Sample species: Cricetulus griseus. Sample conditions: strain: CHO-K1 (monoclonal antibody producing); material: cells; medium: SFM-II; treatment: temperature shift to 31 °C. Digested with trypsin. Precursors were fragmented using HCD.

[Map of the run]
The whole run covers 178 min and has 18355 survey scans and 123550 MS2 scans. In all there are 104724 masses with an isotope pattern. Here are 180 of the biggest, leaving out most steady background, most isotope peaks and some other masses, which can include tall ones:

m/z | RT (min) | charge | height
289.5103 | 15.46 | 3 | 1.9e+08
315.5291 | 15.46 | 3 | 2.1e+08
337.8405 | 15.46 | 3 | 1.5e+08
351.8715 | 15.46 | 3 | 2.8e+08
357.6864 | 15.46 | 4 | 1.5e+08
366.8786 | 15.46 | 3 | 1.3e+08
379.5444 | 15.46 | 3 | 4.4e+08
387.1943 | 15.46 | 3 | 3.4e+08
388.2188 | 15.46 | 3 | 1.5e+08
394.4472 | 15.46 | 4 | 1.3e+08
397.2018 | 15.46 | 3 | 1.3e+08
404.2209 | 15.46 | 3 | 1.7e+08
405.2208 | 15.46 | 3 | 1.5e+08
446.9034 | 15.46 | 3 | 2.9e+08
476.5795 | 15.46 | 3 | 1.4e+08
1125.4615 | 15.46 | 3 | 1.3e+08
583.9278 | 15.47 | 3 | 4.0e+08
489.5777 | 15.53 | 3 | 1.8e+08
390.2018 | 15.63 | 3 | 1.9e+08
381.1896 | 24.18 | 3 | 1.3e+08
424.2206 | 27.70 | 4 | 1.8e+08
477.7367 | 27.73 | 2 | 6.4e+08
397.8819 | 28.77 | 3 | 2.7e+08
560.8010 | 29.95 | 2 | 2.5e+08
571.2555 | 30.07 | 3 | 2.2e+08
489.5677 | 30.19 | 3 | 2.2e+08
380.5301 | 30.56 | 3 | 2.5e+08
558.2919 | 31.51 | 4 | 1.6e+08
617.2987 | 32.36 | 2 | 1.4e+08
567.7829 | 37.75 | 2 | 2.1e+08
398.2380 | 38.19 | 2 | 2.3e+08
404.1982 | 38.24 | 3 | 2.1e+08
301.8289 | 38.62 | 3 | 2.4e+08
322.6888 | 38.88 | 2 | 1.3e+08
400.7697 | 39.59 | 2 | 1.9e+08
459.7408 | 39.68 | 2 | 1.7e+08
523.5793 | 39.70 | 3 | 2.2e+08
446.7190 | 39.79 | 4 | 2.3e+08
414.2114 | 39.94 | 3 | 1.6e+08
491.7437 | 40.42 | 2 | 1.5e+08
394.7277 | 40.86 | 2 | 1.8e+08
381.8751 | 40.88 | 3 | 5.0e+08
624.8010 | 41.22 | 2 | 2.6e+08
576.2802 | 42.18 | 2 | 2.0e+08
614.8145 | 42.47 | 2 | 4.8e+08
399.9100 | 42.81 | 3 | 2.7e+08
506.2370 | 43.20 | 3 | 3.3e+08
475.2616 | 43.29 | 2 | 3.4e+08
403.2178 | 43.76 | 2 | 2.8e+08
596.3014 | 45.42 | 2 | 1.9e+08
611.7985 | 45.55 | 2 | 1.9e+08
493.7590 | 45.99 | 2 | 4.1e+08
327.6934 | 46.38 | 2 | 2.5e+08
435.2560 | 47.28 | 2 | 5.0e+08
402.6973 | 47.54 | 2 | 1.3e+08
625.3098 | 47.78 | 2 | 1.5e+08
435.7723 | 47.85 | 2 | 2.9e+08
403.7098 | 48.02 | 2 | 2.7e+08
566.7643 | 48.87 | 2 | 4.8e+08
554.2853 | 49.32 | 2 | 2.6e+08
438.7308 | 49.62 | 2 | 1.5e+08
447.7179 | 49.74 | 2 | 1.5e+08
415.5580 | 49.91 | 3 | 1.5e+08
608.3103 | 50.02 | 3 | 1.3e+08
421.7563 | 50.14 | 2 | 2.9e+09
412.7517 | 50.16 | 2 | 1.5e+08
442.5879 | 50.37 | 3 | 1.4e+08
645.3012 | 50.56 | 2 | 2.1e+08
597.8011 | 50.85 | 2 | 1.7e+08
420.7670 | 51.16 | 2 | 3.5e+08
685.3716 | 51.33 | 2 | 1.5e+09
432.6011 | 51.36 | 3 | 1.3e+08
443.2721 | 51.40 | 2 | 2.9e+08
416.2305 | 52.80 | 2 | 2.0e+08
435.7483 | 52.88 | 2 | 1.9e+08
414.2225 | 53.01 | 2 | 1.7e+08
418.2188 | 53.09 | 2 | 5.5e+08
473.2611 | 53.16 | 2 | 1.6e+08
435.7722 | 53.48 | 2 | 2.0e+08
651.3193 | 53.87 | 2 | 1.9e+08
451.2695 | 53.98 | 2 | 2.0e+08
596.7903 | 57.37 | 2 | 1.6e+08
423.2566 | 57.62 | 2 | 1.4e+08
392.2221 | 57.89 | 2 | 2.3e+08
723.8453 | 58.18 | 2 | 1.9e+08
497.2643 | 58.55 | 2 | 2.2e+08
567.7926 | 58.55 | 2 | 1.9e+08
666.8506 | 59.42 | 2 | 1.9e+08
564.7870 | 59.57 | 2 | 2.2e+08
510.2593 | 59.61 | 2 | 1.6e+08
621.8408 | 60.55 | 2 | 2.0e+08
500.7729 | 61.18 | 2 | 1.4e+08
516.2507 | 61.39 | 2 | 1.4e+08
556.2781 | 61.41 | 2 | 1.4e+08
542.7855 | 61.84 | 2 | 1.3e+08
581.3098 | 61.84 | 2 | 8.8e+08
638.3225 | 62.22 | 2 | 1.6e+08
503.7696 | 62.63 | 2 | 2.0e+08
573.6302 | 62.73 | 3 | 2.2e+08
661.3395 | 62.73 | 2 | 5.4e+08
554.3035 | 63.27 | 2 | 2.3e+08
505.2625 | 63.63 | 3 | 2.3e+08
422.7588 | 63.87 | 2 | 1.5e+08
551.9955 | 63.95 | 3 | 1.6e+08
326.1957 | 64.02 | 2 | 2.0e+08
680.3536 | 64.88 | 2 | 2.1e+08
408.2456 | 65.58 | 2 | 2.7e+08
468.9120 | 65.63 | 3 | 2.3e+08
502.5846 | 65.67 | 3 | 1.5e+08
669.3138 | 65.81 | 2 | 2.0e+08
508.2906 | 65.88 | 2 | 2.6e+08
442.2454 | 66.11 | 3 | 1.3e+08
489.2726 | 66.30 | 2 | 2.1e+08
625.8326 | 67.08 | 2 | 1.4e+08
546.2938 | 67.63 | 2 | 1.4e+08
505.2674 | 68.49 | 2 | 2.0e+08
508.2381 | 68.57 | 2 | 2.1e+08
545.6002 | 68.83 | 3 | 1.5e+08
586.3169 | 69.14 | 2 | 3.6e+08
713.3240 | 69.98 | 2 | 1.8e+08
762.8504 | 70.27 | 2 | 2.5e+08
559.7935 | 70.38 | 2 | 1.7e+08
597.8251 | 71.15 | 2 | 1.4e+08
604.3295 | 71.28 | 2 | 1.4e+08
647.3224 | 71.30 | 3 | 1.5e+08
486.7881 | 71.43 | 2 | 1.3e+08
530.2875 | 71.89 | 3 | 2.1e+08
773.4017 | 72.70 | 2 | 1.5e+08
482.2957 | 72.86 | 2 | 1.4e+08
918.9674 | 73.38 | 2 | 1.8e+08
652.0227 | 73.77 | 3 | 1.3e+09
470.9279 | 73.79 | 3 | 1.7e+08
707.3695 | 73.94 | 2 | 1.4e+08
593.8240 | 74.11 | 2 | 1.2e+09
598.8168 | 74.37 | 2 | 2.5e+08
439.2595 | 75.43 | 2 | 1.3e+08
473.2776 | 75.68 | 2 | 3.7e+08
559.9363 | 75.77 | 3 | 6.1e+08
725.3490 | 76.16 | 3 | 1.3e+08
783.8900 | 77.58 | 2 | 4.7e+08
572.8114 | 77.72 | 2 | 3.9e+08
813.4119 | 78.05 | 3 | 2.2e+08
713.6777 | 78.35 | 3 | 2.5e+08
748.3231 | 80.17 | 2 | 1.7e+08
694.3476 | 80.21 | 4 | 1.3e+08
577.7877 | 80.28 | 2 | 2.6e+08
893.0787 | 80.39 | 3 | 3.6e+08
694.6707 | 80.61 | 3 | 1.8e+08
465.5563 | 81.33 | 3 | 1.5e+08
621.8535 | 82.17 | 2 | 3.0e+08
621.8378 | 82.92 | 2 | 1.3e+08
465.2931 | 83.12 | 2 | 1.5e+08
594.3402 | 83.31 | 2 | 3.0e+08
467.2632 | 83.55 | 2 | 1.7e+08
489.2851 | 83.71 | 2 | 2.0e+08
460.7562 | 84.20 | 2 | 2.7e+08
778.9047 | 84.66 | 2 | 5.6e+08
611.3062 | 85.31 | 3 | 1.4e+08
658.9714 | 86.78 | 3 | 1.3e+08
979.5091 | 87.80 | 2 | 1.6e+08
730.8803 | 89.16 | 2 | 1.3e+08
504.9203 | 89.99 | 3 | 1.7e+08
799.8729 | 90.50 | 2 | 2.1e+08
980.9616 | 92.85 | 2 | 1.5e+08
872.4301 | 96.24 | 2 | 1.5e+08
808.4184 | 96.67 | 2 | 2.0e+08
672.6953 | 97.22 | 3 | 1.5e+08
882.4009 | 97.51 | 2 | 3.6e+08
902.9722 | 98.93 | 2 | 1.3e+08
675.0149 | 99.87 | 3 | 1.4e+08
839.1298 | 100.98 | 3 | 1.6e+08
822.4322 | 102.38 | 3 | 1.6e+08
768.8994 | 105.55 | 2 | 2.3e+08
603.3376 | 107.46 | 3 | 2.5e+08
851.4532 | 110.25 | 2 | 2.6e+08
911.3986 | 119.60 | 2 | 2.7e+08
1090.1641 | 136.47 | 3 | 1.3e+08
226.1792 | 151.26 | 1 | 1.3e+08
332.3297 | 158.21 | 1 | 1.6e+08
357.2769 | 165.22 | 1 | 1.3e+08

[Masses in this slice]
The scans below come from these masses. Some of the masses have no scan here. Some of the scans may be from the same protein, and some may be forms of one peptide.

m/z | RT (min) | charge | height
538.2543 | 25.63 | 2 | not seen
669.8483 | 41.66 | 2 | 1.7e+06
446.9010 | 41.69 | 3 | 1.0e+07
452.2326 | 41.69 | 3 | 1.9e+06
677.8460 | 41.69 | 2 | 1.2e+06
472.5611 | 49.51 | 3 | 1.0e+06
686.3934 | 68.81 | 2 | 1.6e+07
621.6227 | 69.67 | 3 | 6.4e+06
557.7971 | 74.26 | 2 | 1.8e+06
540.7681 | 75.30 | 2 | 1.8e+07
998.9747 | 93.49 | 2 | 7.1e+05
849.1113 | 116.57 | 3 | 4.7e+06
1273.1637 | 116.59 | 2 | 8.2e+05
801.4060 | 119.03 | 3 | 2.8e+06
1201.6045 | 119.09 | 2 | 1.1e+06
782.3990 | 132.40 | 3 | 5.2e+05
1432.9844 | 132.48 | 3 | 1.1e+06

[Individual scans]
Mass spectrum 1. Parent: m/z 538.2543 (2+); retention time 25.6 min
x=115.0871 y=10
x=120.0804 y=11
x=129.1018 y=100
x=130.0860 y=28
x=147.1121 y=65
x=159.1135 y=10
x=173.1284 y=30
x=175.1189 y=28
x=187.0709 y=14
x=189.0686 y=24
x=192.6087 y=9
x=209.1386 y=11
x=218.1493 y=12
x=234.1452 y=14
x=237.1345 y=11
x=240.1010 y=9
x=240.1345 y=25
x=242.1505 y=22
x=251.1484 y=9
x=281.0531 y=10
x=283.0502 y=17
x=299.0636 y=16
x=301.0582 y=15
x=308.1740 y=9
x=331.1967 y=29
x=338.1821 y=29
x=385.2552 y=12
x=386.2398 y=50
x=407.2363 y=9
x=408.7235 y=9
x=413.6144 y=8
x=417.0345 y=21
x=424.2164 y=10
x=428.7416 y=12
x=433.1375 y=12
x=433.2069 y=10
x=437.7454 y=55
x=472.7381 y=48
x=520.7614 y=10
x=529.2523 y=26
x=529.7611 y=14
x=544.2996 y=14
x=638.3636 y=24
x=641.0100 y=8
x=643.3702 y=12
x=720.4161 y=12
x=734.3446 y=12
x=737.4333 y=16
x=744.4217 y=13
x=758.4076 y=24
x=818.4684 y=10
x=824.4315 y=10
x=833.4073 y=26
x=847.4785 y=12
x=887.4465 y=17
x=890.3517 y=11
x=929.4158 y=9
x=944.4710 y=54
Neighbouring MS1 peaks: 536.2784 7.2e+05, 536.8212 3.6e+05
Leading candidate: MGEDEKPAAK [secure, 99%]
Protein: Prefoldin subunit 2 (Pfdn2, A0A061I3N6)
Identified fragments: 147.1121: y1 +K, 218.1493: y2 +A, 386.2398: y4 +PA, 643.3702: y6 +EK, 758.4076: y7 +D, 887.4465: y8 +E, 944.4710: y9 +G, 472.7381: y9^2, 189.0686: b2 +MG, 433.1375: b4 +ED, 929.4158: b9, 129.1018: y1-H2O, 130.0860: y1-NH3, 529.2523: precursor-H2O^2, 240.1345: PAA internal

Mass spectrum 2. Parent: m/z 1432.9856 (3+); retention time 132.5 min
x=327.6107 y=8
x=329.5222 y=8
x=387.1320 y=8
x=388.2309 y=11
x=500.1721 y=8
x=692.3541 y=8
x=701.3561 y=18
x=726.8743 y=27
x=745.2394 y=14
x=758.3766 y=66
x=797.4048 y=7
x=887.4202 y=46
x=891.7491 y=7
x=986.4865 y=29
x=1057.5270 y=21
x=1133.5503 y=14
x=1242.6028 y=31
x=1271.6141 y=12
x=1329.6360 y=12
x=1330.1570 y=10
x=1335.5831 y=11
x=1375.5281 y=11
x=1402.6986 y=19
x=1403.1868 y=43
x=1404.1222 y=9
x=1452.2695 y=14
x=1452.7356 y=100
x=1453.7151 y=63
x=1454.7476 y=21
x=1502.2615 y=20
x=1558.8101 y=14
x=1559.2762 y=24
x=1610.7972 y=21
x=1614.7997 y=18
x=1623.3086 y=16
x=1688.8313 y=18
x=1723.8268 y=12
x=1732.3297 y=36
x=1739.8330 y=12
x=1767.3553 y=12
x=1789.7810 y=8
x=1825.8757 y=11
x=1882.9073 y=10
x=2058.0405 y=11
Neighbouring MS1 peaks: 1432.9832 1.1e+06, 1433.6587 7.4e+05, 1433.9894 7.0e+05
Leading candidate: EM(ox)QENDASMQNVVFDYLHATAFQ(deam)GTPLGQAVEGPSENVR [uncertain, 55%] or EM(ox)QENDASMQN(deam)VVFDYLHATAFQGTPLGQAVEGPSENVR [outside chance, 5%]
Too few site-determining ions to place the modification firmly.
Protein: Cytochrome b-c1 complex subunit 1, mitochondrial (LOC100766805, A0A8C2QNC2), if the peptide is right
Identified fragments (best match): 388.2309: y3 +NVR, 701.3561: y6 +PSE, 758.3766: y7 +G, 887.4202: y8 +E, 986.4865: y9 +V, 1057.5270: y10 +A, 1242.6028: y12 +GQ, 1452.7356: y14 +PL, 726.8743: y14^2, 1610.7972: y16 +GT, 1739.8330: y17 +Q(deam), 1329.6360: y25^2, 1403.1868: y26^2 +F, 1502.2615: y28^2 +VV, 1559.2762: y29^2 +N, 1623.3086: y30^2 +Q, 1688.8313: y31^2 +M, 1732.3297: y32^2 +S, 797.4048: y16-NH3^2, 1614.7997: y30-NH3^2, 1723.8268: y32-NH3^2, 387.1320: b3-H2O, 745.2394: b6-H2O, 1375.5281: b12-H2O, 1335.5831: b23-NH3^2, 1789.7810: b33-H2O^2

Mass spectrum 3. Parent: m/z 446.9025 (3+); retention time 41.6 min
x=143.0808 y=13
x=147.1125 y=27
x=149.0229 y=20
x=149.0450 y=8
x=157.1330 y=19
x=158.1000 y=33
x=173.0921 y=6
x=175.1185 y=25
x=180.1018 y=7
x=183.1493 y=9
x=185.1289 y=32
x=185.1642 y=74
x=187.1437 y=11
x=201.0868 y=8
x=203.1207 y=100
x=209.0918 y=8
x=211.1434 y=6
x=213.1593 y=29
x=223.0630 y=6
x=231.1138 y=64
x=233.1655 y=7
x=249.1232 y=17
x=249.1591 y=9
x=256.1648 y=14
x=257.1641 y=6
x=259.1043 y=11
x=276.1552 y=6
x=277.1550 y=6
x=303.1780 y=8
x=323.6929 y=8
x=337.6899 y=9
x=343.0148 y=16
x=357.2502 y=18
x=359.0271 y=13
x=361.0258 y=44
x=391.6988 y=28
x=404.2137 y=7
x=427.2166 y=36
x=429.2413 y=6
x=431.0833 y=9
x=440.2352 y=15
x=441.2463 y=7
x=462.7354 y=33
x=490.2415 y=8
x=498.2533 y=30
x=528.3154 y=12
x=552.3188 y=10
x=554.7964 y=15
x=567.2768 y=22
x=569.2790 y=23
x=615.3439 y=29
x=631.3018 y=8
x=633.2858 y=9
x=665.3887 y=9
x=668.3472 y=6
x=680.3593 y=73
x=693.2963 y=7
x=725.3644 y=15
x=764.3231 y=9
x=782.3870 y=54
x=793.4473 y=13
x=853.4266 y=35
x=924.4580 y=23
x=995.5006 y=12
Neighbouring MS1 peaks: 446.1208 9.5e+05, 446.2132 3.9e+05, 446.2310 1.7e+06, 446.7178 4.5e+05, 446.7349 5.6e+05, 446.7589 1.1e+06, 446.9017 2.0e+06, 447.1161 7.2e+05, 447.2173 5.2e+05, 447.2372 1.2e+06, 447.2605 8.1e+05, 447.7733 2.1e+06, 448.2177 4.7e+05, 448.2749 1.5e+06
Leading candidate: MVLAAAGGVEHQR [secure, 99%]
Protein: Cytochrome b-c1 complex subunit 1, mitochondrial (LOC100766805, A0A8C2QNC2)
Identified fragments: 175.1185: y1 +R, 303.1780: y2 +Q, 440.2352: y3 +H, 569.2790: y4 +E, 668.3472: y5 +V, 725.3644: y6 +G, 782.3870: y7 +G, 391.6988: y7^2, 853.4266: y8 +A, 427.2166: y8^2, 924.4580: y9 +A, 462.7354: y9^2, 995.5006: y10 +A, 498.2533: y10^2, 554.7964: y11^2 +L, 231.1138: b2 +MV, 203.1207: a2, 143.0808: AA internal, 157.1330: LA-CO internal, 185.1289: LA internal, 185.1642: VL-CO internal, 213.1593: VL internal, 256.1648: LAA internal

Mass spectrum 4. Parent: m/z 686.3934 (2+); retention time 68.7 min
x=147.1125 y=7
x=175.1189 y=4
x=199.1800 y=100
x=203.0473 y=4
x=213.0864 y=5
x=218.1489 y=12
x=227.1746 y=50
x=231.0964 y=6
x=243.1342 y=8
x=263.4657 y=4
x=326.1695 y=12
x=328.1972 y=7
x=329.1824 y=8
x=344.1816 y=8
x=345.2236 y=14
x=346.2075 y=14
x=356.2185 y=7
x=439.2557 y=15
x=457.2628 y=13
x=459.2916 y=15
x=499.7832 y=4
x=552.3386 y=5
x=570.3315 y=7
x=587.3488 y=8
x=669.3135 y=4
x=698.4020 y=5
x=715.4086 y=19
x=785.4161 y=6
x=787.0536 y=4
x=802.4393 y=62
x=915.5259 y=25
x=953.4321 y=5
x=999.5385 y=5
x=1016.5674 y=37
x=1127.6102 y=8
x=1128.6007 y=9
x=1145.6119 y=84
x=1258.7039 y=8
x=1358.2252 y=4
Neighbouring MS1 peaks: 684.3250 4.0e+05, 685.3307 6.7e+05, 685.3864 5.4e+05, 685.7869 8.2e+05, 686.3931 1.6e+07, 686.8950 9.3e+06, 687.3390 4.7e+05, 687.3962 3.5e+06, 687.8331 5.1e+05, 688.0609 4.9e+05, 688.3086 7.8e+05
Leading candidate: IIETLSQQLQAK [secure, 99%]
Protein: Prefoldin subunit 2 (Pfdn2, A0A061I3N6)
Identified fragments: 147.1125: y1 +K, 218.1489: y2 +A, 346.2075: y3 +Q, 459.2916: y4 +L, 587.3488: y5 +Q, 715.4086: y6 +Q, 802.4393: y7 +S, 915.5259: y8 +L, 1016.5674: y9 +T, 1145.6119: y10 +E, 1258.7039: y11 +I, 227.1746: b2 +II, 356.2185: b3 +E, 457.2628: b4 +T, 328.1972: y3-H2O, 329.1824: y3-NH3, 785.4161: y7-NH3, 999.5385: y9-NH3, 499.7832: y9-H2O^2, 1127.6102: y10-H2O, 439.2557: b4-H2O, 552.3386: b5-H2O, 199.1800: a2, 213.0864: ET-H2O internal, 231.0964: ET internal, 243.1342: IE internal, 326.1695: IET-H2O internal, 344.1816: IET internal

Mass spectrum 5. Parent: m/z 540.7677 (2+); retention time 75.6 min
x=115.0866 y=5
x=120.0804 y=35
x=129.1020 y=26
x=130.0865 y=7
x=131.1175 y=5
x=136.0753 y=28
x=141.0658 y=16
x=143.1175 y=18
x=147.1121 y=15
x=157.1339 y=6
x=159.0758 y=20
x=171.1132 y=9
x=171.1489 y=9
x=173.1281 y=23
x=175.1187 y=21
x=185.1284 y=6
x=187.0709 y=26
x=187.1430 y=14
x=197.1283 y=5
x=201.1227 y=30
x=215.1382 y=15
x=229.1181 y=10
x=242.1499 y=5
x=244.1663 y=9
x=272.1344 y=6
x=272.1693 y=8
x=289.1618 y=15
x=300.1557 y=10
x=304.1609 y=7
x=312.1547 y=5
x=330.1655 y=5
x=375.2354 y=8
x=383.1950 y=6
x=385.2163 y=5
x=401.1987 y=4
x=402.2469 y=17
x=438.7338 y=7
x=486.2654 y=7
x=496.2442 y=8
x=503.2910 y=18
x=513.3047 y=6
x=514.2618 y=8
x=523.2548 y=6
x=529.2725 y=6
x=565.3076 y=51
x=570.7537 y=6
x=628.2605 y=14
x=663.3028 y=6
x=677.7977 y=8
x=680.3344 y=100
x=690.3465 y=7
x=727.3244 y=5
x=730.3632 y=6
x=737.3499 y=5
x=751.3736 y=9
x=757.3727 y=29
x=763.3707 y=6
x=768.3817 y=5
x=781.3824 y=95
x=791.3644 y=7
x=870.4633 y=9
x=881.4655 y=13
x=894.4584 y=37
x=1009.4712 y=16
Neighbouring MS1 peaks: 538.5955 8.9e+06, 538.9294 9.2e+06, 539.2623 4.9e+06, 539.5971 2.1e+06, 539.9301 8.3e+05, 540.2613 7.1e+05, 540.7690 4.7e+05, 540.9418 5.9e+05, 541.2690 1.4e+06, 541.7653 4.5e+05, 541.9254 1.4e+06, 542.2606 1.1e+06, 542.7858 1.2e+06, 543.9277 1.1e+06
Leading candidate: ADLTDYLNR [secure, 99%]
Protein: Cytochrome b-c1 complex subunit 1, mitochondrial (LOC100766805, A0A8C2QNC2)
Identified fragments: 175.1187: y1 +R, 289.1618: y2 +N, 402.2469: y3 +L, 565.3076: y4 +Y, 680.3344: y5 +D, 781.3824: y6 +T, 894.4584: y7 +L, 187.0709: b2 +AD, 300.1557: b3 +L, 401.1987: b4 +T, 272.1344: y2-NH3, 385.2163: y3-NH3, 663.3028: y5-NH3, 763.3707: y6-H2O, 438.7338: y7-H2O^2, 496.2442: y8-H2O^2, 383.1950: b4-H2O, 159.0758: a2, 187.1430: LT-CO internal, 197.1283: LT-H2O internal, 201.1227: DL-CO internal, 215.1382: LT internal, 229.1181: DL internal, 312.1547: DLT-H2O internal, 330.1655: DLT internal, 136.0753: Y immonium

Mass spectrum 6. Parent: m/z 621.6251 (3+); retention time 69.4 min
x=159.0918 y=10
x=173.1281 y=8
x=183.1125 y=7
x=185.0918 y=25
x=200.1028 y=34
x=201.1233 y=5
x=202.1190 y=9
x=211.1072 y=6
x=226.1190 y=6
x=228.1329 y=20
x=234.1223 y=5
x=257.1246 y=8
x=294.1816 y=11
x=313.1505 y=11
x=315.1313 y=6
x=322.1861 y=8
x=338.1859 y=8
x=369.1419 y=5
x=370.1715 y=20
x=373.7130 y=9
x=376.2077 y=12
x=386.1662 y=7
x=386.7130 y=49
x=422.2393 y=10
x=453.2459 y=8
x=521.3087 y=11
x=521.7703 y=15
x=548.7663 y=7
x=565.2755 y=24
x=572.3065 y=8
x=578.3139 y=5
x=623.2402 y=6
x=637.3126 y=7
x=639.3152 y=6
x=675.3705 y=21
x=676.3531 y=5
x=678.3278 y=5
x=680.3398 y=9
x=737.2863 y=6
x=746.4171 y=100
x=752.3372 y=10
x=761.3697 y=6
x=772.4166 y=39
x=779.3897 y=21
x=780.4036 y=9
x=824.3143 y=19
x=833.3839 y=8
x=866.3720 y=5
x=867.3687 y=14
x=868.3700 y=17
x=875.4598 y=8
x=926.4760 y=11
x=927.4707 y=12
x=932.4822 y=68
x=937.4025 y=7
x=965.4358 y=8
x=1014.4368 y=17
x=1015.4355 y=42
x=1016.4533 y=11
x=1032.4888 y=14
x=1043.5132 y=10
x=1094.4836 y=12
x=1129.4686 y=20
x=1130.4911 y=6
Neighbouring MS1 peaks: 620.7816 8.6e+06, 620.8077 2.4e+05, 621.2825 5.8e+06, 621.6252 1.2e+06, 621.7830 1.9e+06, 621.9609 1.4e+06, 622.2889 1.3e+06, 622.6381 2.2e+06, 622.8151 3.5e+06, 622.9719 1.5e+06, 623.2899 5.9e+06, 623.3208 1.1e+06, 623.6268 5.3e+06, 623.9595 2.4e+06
Leading candidate: SDVLHQVFISNC(cam)DSNK [probable, 90%]
Protein: Polypeptide N-acetylgalactosaminyltransferase (Galnt7, A0A8C2LPC3)
Identified fragments: 623.2402: y5, 737.2863: y6 +N, 369.1419: y6^2, 824.3143: y7 +S, 937.4025: y8 +I, 680.3398: b6, 779.3897: b7 +V, 926.4760: b8 +F

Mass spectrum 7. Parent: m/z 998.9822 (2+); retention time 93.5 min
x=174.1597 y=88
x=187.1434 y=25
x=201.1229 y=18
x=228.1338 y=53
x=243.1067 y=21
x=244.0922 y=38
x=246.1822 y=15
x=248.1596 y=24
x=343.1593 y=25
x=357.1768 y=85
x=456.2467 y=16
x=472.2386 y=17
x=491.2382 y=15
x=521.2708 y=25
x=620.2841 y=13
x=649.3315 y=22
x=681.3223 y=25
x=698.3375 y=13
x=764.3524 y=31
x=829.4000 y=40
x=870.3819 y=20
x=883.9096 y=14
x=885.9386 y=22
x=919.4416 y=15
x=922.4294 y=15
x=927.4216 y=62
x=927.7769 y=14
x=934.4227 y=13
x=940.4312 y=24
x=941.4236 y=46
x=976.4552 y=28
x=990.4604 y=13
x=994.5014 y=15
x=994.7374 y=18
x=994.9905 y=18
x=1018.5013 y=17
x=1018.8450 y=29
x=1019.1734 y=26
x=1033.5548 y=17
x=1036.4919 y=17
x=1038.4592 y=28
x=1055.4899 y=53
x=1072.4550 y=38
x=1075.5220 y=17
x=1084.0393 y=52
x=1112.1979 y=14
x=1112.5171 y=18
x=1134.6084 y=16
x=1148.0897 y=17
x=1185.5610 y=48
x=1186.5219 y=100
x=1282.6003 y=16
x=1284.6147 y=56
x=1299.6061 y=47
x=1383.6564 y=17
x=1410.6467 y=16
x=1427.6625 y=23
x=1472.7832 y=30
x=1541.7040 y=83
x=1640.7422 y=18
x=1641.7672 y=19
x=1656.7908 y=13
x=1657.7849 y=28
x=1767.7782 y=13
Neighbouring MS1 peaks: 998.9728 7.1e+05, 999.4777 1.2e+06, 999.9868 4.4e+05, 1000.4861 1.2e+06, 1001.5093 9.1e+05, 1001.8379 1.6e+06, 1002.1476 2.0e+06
Leading candidate: INEVNQLMQYDQC(cam)LTK [probable, 90%]
Protein: Polypeptide N-acetylgalactosaminyltransferase (Galnt7, A0A8C2LPC3)
Identified fragments: 248.1596: y2 +TK, 521.2708: y4 +C(cam)L, 649.3315: y5 +Q, 764.3524: y6 +D, 927.4216: y7 +Y, 1055.4899: y8 +Q, 1186.5219: y9 +M, 1299.6061: y10 +L, 1427.6625: y11 +Q, 1541.7040: y12 +N, 228.1338: b2 +IN, 357.1768: b3 +E, 456.2467: b4 +V, 698.3375: b6 +NQ, 1038.4592: y8-NH3, 1410.6467: y11-NH3, 681.3223: b6-NH3, 990.4604: precursor-NH3^2, 243.1067: NQ internal, 244.0922: NE internal, 343.1593: NEV internal

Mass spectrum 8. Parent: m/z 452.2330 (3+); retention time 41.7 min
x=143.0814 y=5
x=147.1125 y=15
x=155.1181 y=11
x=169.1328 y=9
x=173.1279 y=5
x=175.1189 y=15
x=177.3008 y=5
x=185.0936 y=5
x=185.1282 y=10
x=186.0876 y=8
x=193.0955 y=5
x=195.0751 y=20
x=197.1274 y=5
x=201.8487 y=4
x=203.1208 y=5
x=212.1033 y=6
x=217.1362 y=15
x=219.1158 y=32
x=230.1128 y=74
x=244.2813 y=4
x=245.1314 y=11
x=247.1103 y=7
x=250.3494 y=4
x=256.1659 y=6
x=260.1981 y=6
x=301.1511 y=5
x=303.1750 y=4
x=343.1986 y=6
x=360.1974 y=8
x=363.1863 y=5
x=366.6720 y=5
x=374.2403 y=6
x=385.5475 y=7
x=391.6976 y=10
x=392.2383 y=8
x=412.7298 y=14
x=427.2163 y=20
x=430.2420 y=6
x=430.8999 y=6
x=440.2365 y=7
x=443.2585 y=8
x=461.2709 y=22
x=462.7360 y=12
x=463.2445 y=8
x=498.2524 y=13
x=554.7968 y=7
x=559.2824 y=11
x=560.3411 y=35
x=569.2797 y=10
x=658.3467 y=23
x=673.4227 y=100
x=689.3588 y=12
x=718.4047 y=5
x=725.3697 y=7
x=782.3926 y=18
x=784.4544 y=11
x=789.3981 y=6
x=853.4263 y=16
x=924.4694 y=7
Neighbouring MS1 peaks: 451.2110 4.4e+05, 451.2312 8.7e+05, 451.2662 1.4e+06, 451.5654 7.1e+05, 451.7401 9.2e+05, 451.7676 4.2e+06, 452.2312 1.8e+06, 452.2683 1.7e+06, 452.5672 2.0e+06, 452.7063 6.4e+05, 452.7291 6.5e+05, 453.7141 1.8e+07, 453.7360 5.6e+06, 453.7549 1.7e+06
Relative to scan 3, this peptide measures about 15.99 Da heavier. The peaks in common include that scan's y7, y7^2, y8, y8^2, y9, y9^2, y10^2 and y11^2. Moved by the same mass: scan 3's b2 to 247.1103.
Leading candidate: M(ox)VLAAAGGVEHQR [secure, 99%]
Protein: Cytochrome b-c1 complex subunit 1, mitochondrial (LOC100766805, A0A8C2QNC2)
Identified fragments: 175.1189: y1 +R, 303.1750: y2 +Q, 440.2365: y3 +H, 569.2797: y4 +E, 725.3697: y6 +GV, 363.1863: y6^2, 782.3926: y7 +G, 391.6976: y7^2, 853.4263: y8 +A, 427.2163: y8^2, 924.4694: y9 +A, 462.7360: y9^2, 498.2524: y10^2 +A, 554.7968: y11^2 +L, 247.1103: b2 +M(ox)V, 360.1974: b3 +L, 219.1158: a2, 430.8999: precursor-CH4SO^3, 186.0876: AGG internal, 256.1659: LAA internal

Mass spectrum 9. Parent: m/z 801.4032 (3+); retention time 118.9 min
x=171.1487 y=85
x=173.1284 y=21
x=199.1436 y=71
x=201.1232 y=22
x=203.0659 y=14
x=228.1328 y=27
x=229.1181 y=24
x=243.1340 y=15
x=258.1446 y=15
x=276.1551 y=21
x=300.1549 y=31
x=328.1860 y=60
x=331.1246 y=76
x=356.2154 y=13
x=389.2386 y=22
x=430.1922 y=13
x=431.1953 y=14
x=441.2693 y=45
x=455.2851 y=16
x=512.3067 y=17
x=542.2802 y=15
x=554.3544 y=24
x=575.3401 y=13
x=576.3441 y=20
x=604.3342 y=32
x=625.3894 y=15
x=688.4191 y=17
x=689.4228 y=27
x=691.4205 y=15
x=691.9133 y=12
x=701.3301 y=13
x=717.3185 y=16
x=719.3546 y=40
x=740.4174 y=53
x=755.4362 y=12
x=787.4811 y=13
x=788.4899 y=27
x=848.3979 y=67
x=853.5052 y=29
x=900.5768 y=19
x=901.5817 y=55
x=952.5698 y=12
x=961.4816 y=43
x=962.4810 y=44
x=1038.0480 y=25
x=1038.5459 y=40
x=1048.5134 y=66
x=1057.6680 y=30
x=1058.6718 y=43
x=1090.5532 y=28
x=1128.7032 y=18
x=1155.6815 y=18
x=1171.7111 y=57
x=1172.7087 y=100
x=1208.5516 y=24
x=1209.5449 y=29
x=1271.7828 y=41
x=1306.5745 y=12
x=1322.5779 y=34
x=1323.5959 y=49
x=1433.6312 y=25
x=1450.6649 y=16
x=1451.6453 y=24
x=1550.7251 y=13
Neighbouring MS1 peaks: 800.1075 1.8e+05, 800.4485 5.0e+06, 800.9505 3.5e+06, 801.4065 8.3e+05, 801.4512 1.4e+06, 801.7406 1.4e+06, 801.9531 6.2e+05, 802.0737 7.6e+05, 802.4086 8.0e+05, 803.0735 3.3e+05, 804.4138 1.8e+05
Leading candidate: VVELLADIVQNC(cam)SLEDSQIEK [secure, 99%]
Protein: Cytochrome b-c1 complex subunit 1, mitochondrial (LOC100766805, A0A8C2QNC2)
Identified fragments: 276.1551: y2 +EK, 389.2386: y3 +I, 604.3342: y5 +SQ, 719.3546: y6 +D, 848.3979: y7 +E, 961.4816: y8 +L, 1048.5134: y9 +S, 1208.5516: y10 +C(cam), 1322.5779: y11 +N, 199.1436: b2 +VV, 328.1860: b3 +E, 441.2693: b4 +L, 554.3544: b5 +L, 625.3894: b6 +A, 740.4174: b7 +D, 853.5052: b8 +I, 952.5698: b9 +V, 258.1446: y2-H2O, 1433.6312: y12-NH3, 717.3185: y12-NH3^2, 171.1487: a2, 173.1284: SL-CO internal, 201.1232: SL internal, 228.1328: VQ internal, 229.1181: VE internal, 243.1340: EL internal, 300.1549: LAD internal, 356.2154: ELL internal, 455.2851: VELL internal, 962.4810: y8 13C, 1209.5449: y10 13C
Another precursor seems to contribute: SDQVNGVLVLSLLDK [z=2] - 203.0659: b2, 331.1246: b3, 430.1922: b4, 575.3401: y5, 688.4191: y6, 900.5768: y8

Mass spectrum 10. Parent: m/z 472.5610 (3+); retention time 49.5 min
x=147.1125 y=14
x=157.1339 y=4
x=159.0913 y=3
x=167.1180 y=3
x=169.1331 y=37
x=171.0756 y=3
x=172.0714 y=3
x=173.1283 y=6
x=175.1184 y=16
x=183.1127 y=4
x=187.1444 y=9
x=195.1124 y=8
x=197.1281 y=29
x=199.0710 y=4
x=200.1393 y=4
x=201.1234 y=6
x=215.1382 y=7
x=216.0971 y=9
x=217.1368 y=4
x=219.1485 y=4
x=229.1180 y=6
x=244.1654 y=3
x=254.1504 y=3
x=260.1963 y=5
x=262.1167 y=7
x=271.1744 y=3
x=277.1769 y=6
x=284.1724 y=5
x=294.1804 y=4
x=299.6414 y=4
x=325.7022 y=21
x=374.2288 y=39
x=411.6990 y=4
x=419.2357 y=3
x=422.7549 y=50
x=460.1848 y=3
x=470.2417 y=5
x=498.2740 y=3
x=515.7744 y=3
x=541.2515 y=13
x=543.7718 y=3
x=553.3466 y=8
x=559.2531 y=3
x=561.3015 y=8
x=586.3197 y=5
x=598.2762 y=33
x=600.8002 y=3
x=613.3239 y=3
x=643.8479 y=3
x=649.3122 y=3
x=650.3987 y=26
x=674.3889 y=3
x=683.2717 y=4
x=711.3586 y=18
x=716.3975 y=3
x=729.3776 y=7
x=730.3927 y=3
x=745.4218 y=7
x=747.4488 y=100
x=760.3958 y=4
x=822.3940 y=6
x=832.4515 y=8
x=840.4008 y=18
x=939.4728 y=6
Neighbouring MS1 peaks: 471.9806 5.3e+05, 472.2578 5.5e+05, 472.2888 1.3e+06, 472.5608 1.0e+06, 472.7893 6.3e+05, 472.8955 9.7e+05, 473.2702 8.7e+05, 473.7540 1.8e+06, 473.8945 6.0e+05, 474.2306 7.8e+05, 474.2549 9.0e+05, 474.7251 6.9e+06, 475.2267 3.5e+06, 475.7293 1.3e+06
Leading candidate: TNGGFVELGPC(cam)HK [secure, 99%]
Protein: Polypeptide N-acetylgalactosaminyltransferase (Galnt7, A0A8C2LPC3)
Identified fragments: 147.1125: y1 +K, 284.1724: y2 +H, 541.2515: y4 +PC(cam), 598.2762: y5 +G, 299.6414: y5^2, 711.3586: y6 +L, 840.4008: y7 +E, 939.4728: y8 +V, 470.2417: y8^2, 543.7718: y9^2 +F, 600.8002: y11^2 +GG, 216.0971: b2 +TN, 822.3940: y7-H2O, 411.6990: y7-H2O^2, 199.0710: b2-NH3, 460.1848: b5-NH3, 559.2531: b6-NH3, 262.1167: GGF internal
Another precursor seems to contribute: VPPPPPIAR [z=2] - 175.1184: y1, 197.1281: b2, 294.1804: b3, 553.3466: y5, 650.3987: y6, 747.4488: y7

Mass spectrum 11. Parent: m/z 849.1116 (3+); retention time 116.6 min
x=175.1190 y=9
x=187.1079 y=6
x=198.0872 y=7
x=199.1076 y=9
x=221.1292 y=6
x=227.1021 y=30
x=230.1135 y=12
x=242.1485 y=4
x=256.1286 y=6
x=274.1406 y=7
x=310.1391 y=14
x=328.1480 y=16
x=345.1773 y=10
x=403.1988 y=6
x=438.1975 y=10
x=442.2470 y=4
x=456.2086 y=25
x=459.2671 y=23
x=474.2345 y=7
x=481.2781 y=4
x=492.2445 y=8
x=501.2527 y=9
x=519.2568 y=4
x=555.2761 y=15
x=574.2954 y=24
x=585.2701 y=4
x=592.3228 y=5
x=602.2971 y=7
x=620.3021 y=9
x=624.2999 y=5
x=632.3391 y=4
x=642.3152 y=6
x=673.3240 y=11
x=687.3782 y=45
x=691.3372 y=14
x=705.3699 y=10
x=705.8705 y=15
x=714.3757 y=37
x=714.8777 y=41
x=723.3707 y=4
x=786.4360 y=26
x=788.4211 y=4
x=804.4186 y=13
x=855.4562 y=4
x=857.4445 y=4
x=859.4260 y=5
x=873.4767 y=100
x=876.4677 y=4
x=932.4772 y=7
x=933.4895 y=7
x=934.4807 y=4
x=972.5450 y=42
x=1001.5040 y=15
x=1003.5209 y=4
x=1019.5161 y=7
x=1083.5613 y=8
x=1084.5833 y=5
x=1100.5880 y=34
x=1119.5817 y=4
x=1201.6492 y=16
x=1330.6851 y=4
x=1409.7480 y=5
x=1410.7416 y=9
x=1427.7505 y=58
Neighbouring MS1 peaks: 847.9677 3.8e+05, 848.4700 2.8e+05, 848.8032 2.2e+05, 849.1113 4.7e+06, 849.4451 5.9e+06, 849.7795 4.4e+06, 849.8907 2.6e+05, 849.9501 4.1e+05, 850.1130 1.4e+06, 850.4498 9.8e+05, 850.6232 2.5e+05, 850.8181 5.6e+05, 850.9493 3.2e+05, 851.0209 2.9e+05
Leading candidate: TATFAQALQSVPETQVSVLDNGLR [secure, 99%]
Protein: Cytochrome b-c1 complex subunit 1, mitochondrial (LOC100766805, A0A8C2QNC2)
Identified fragments: 175.1190: y1 +R, 459.2671: y4 +NGL, 574.2954: y5 +D, 687.3782: y6 +L, 786.4360: y7 +V, 873.4767: y8 +S, 972.5450: y9 +V, 1100.5880: y10 +Q, 1201.6492: y11 +T, 1330.6851: y12 +E, 1427.7505: y13 +P, 714.3757: y13^2, 274.1406: b3 +TAT, 492.2445: b5 +FA, 620.3021: b6 +Q, 691.3372: b7 +A, 804.4186: b8 +L, 932.4772: b9 +Q, 1019.5161: b10 +S, 442.2470: y4-NH3, 855.4562: y8-H2O, 1083.5613: y10-NH3, 592.3228: y11-H2O^2, 1409.7480: y13-H2O, 1410.7416: y13-NH3, 705.3699: y13-H2O^2, 705.8705: y13-NH3^2, 256.1286: b3-H2O, 403.1988: b4-H2O, 474.2345: b5-H2O, 602.2971: b6-H2O, 673.3240: b7-H2O, 1001.5040: b10-H2O, 187.1079: SV internal, 199.1076: PE-CO internal, 227.1021: PE internal, 230.1135: TQ internal, 242.1485: LQ internal, 310.1391: PET-H2O internal, 328.1480: PET internal, 456.2086: PETQ internal, 555.2761: PETQV internal, 714.8777: y13^2 13C

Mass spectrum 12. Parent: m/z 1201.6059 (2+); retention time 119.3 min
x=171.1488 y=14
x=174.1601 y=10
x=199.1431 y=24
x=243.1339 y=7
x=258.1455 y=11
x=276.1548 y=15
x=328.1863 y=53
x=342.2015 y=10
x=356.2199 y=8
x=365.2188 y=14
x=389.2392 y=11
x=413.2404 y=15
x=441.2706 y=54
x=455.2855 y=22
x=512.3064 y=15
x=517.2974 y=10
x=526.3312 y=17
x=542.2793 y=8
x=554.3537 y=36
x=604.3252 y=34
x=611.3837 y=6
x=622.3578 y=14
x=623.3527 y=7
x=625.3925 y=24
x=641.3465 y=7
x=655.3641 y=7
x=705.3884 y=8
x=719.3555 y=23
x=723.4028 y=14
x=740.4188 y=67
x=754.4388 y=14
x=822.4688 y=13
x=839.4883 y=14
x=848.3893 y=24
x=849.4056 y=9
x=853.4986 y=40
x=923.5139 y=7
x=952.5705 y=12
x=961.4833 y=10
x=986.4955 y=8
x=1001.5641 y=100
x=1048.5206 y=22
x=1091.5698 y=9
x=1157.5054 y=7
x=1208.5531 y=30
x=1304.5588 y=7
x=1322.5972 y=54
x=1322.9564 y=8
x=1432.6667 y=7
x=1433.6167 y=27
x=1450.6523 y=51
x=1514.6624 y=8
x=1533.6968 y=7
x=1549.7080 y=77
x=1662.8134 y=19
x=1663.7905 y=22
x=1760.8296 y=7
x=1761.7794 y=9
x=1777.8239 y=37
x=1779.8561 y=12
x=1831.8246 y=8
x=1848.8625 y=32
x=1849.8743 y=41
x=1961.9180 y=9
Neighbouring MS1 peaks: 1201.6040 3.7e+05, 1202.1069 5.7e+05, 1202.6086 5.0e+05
Same neutral mass as scan 9, at another charge and at about the same time. Recurring here: that scan's y2, y3, y5, y6, y8, y9, y10 and y11.
Leading candidate: VVELLADIVQNC(cam)SLEDSQIEK [secure, 99%]
Protein: Cytochrome b-c1 complex subunit 1, mitochondrial (LOC100766805, A0A8C2QNC2)
Identified fragments: 276.1548: y2 +EK, 389.2392: y3 +I, 517.2974: y4 +Q, 604.3252: y5 +S, 719.3555: y6 +D, 961.4833: y8 +LE, 1048.5206: y9 +S, 1208.5531: y10 +C(cam), 1322.5972: y11 +N, 1450.6523: y12 +Q, 1549.7080: y13 +V, 1662.8134: y14 +I, 1777.8239: y15 +D, 1848.8625: y16 +A, 199.1431: b2 +VV, 328.1863: b3 +E, 441.2706: b4 +L, 554.3537: b5 +L, 625.3925: b6 +A, 740.4188: b7 +D, 853.4986: b8 +I, 952.5705: b9 +V, 258.1455: y2-H2O, 1433.6167: y12-NH3, 1831.8246: y16-NH3, 171.1488: a2, 243.1339: EL internal, 342.2015: VEL internal, 356.2199: ELL internal, 413.2404: LLAD internal, 455.2855: VELL internal, 1849.8743: y16 13C

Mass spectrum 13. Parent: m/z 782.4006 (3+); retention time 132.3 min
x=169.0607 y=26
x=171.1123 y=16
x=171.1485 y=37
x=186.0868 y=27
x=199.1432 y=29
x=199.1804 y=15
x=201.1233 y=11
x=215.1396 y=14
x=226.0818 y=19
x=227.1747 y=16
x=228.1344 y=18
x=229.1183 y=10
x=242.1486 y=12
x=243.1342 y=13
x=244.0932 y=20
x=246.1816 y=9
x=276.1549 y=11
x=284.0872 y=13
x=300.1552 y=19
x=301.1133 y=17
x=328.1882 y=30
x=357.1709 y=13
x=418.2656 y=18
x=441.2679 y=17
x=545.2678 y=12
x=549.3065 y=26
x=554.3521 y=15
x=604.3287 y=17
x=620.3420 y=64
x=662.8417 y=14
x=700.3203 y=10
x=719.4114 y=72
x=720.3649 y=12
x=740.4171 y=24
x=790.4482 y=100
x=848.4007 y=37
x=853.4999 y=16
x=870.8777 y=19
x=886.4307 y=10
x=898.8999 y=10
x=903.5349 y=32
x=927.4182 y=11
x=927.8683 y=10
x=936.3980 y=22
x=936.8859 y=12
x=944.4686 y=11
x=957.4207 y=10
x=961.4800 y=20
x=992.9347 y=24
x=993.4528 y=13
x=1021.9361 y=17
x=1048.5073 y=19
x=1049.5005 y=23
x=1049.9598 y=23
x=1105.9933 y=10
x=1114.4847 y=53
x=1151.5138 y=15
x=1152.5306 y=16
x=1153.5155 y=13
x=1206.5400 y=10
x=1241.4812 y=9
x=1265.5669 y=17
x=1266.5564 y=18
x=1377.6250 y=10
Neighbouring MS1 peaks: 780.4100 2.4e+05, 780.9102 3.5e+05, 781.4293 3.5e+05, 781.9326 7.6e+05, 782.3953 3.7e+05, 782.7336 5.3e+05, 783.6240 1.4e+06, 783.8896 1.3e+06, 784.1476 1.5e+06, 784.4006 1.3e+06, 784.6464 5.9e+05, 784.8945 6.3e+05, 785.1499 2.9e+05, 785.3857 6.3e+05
Against scan 9, this peptide measures about 57.01 Da lighter. Shared peaks include scan 9's b5, b7, b8, y2, y5, y7, y8 and y9. Moved by the same mass: that scan's y11 to 1265.5669.
Leading candidate: VVELLADIVQNCSLEDSQIEK [secure, 99%]
Protein: Cytochrome b-c1 complex subunit 1, mitochondrial (LOC100766805, A0A8C2QNC2)
Identified fragments: 276.1549: y2 +EK, 604.3287: y5 +SQI, 848.4007: y7 +ED, 961.4800: y8 +L, 1048.5073: y9 +S, 1151.5138: y10 +C, 1265.5669: y11 +N, 199.1432: b2 +VV, 328.1882: b3 +E, 441.2679: b4 +L, 554.3521: b5 +L, 740.4171: b7 +AD, 853.4999: b8 +I, 171.1485: a2, 300.1552: LAD internal

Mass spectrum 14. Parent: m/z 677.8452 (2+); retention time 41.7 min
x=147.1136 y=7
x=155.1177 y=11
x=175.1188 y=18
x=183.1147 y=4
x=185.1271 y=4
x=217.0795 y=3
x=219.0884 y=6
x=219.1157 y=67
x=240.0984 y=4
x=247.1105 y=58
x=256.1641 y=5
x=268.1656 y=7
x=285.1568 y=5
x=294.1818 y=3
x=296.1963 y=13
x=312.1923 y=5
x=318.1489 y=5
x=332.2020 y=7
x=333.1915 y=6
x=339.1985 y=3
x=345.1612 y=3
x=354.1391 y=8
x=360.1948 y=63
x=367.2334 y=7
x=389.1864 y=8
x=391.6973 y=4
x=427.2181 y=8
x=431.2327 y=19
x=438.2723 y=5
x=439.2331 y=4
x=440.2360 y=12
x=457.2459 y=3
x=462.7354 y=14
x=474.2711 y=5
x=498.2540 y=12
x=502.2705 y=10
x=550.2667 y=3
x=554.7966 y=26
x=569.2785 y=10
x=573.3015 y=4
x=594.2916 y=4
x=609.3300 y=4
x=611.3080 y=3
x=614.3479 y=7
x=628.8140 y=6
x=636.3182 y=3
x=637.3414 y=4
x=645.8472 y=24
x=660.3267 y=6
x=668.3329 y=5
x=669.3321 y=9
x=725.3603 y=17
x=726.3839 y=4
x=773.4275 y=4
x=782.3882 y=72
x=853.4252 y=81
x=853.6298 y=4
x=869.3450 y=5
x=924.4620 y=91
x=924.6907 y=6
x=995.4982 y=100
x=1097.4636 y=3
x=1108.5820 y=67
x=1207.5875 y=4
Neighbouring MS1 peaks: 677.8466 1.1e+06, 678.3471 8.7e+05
Same neutral mass as scan 8, in a different charge state and at about the same time. The peaks in common include that scan's y7, y7^2, y8, y8^2, y9, y9^2, y10^2 and y11^2.
Leading candidate: M(ox)VLAAAGGVEHQR [secure, 99%]
Protein: Cytochrome b-c1 complex subunit 1, mitochondrial (LOC100766805, A0A8C2QNC2)
Identified fragments: 175.1188: y1 +R, 440.2360: y3 +HQ, 569.2785: y4 +E, 725.3603: y6 +GV, 782.3882: y7 +G, 391.6973: y7^2, 853.4252: y8 +A, 427.2181: y8^2, 924.4620: y9 +A, 462.7354: y9^2, 995.4982: y10 +A, 498.2540: y10^2, 1108.5820: y11 +L, 554.7966: y11^2, 247.1105: b2 +M(ox)V, 360.1948: b3 +L, 431.2327: b4 +A, 502.2705: b5 +A, 573.3015: b6 +A, 183.1147: b2-CH4SO, 296.1963: b3-CH4SO, 367.2334: b4-CH4SO, 438.2723: b5-CH4SO, 219.1157: a2, 332.2020: a3, 474.2711: a5, 645.8472: precursor-CH4SO^2, 669.3321: precursor-NH3^2, 185.1271: LA internal, 256.1641: LAA internal, 285.1568: AGGV internal

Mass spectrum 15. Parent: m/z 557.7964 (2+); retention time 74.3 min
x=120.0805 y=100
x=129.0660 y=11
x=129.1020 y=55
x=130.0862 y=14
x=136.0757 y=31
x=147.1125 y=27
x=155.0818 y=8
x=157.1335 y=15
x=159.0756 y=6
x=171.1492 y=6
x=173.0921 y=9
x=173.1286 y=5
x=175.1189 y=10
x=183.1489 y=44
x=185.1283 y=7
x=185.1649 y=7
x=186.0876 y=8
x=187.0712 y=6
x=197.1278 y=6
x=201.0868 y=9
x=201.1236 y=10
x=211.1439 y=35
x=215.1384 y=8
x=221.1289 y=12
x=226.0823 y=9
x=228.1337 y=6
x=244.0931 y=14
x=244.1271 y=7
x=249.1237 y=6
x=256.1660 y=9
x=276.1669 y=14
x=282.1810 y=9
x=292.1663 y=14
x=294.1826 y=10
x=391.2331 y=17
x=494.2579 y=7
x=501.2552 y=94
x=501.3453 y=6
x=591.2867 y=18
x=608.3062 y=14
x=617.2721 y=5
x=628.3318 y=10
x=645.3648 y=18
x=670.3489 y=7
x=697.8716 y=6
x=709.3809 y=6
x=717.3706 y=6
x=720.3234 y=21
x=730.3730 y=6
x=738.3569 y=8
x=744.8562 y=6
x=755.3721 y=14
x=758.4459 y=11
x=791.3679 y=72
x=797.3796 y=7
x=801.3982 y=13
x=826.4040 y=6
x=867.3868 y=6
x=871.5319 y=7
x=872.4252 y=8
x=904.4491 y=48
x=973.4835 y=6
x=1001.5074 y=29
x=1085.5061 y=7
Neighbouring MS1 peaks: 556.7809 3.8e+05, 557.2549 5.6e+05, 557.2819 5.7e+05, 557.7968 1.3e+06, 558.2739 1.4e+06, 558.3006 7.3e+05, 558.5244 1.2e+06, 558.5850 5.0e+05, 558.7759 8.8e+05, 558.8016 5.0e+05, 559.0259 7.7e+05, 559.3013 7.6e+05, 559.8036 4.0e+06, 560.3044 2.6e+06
Leading candidate: IPLAEWETR [secure, 99%]
Protein: Cytochrome b-c1 complex subunit 1, mitochondrial (LOC100766805, A0A8C2QNC2)
Identified fragments: 175.1189: y1 +R, 276.1669: y2 +T, 591.2867: y4 +WE, 720.3234: y5 +E, 791.3679: y6 +A, 904.4491: y7 +L, 1001.5074: y8 +P, 501.2552: y8^2, 211.1439: b2 +IP, 183.1489: a2, 282.1810: PLA internal

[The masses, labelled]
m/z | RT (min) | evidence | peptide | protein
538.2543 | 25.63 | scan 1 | MGEDEKPAAK | Pfdn2
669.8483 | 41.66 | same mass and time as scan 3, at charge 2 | MVLAAAGGVEHQR | Cytochrome b-c1 complex subunit 1, mitochondrial (A0A8C2QNC2)
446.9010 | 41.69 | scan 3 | MVLAAAGGVEHQR | Cytochrome b-c1 complex subunit 1, mitochondrial (A0A8C2QNC2)
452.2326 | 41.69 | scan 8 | M(ox)VLAAAGGVEHQR | Cytochrome b-c1 complex subunit 1, mitochondrial (A0A8C2QNC2)
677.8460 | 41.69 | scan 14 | M(ox)VLAAAGGVEHQR | Cytochrome b-c1 complex subunit 1, mitochondrial (A0A8C2QNC2)
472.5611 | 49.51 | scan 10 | TNGGFVELGPC(cam)HK | Galnt7
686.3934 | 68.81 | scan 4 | IIETLSQQLQAK | Pfdn2
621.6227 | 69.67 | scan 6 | SDVLHQVFISNC(cam)DSNK | Galnt7
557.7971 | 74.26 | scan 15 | IPLAEWETR | Cytochrome b-c1 complex subunit 1, mitochondrial (A0A8C2QNC2)
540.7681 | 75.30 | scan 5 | ADLTDYLNR | Cytochrome b-c1 complex subunit 1, mitochondrial (A0A8C2QNC2)
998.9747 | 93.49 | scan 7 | INEVNQLMQYDQC(cam)LTK | Galnt7
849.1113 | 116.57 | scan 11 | TATFAQALQSVPETQVSVLDNGLR | Cytochrome b-c1 complex subunit 1, mitochondrial (A0A8C2QNC2)
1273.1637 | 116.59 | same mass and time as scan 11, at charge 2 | TATFAQALQSVPETQVSVLDNGLR | Cytochrome b-c1 complex subunit 1, mitochondrial (A0A8C2QNC2)
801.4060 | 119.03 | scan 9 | VVELLADIVQNC(cam)SLEDSQIEK | Cytochrome b-c1 complex subunit 1, mitochondrial (A0A8C2QNC2)
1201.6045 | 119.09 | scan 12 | VVELLADIVQNC(cam)SLEDSQIEK | Cytochrome b-c1 complex subunit 1, mitochondrial (A0A8C2QNC2)
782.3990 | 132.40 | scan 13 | VVELLADIVQNCSLEDSQIEK | Cytochrome b-c1 complex subunit 1, mitochondrial (A0A8C2QNC2)
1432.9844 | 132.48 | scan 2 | EM(ox)QENDASMQNVVFDYLHATAFQ(deam)GTPLGQAVEGPSENVR (uncertain) | Cytochrome b-c1 complex subunit 1, mitochondrial (A0A8C2QNC2), if the peptide is right

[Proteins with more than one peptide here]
- Scans 1 and 4: 2 peptides of Prefoldin subunit 2 (Pfdn2, A0A061I3N6). These scans cover residues 100-111 and 127-136 of its 154 residues.
- Scans 3, 5, 8, 9, 11, 12, 13, 14 and 15: 5 peptides of Cytochrome b-c1 complex subunit 1, mitochondrial (LOC100766805, A0A8C2QNC2). These scans cover residues 35-58, 143-163, 214-222, 229-241 and 424-432 of its 480 residues. Scan 2 may belong here too.
- Scans 6, 7 and 10: 3 peptides of Polypeptide N-acetylgalactosaminyltransferase (Galnt7, A0A8C2LPC3). These scans cover residues 552-564, 573-588 and 629-644 of its 657 residues.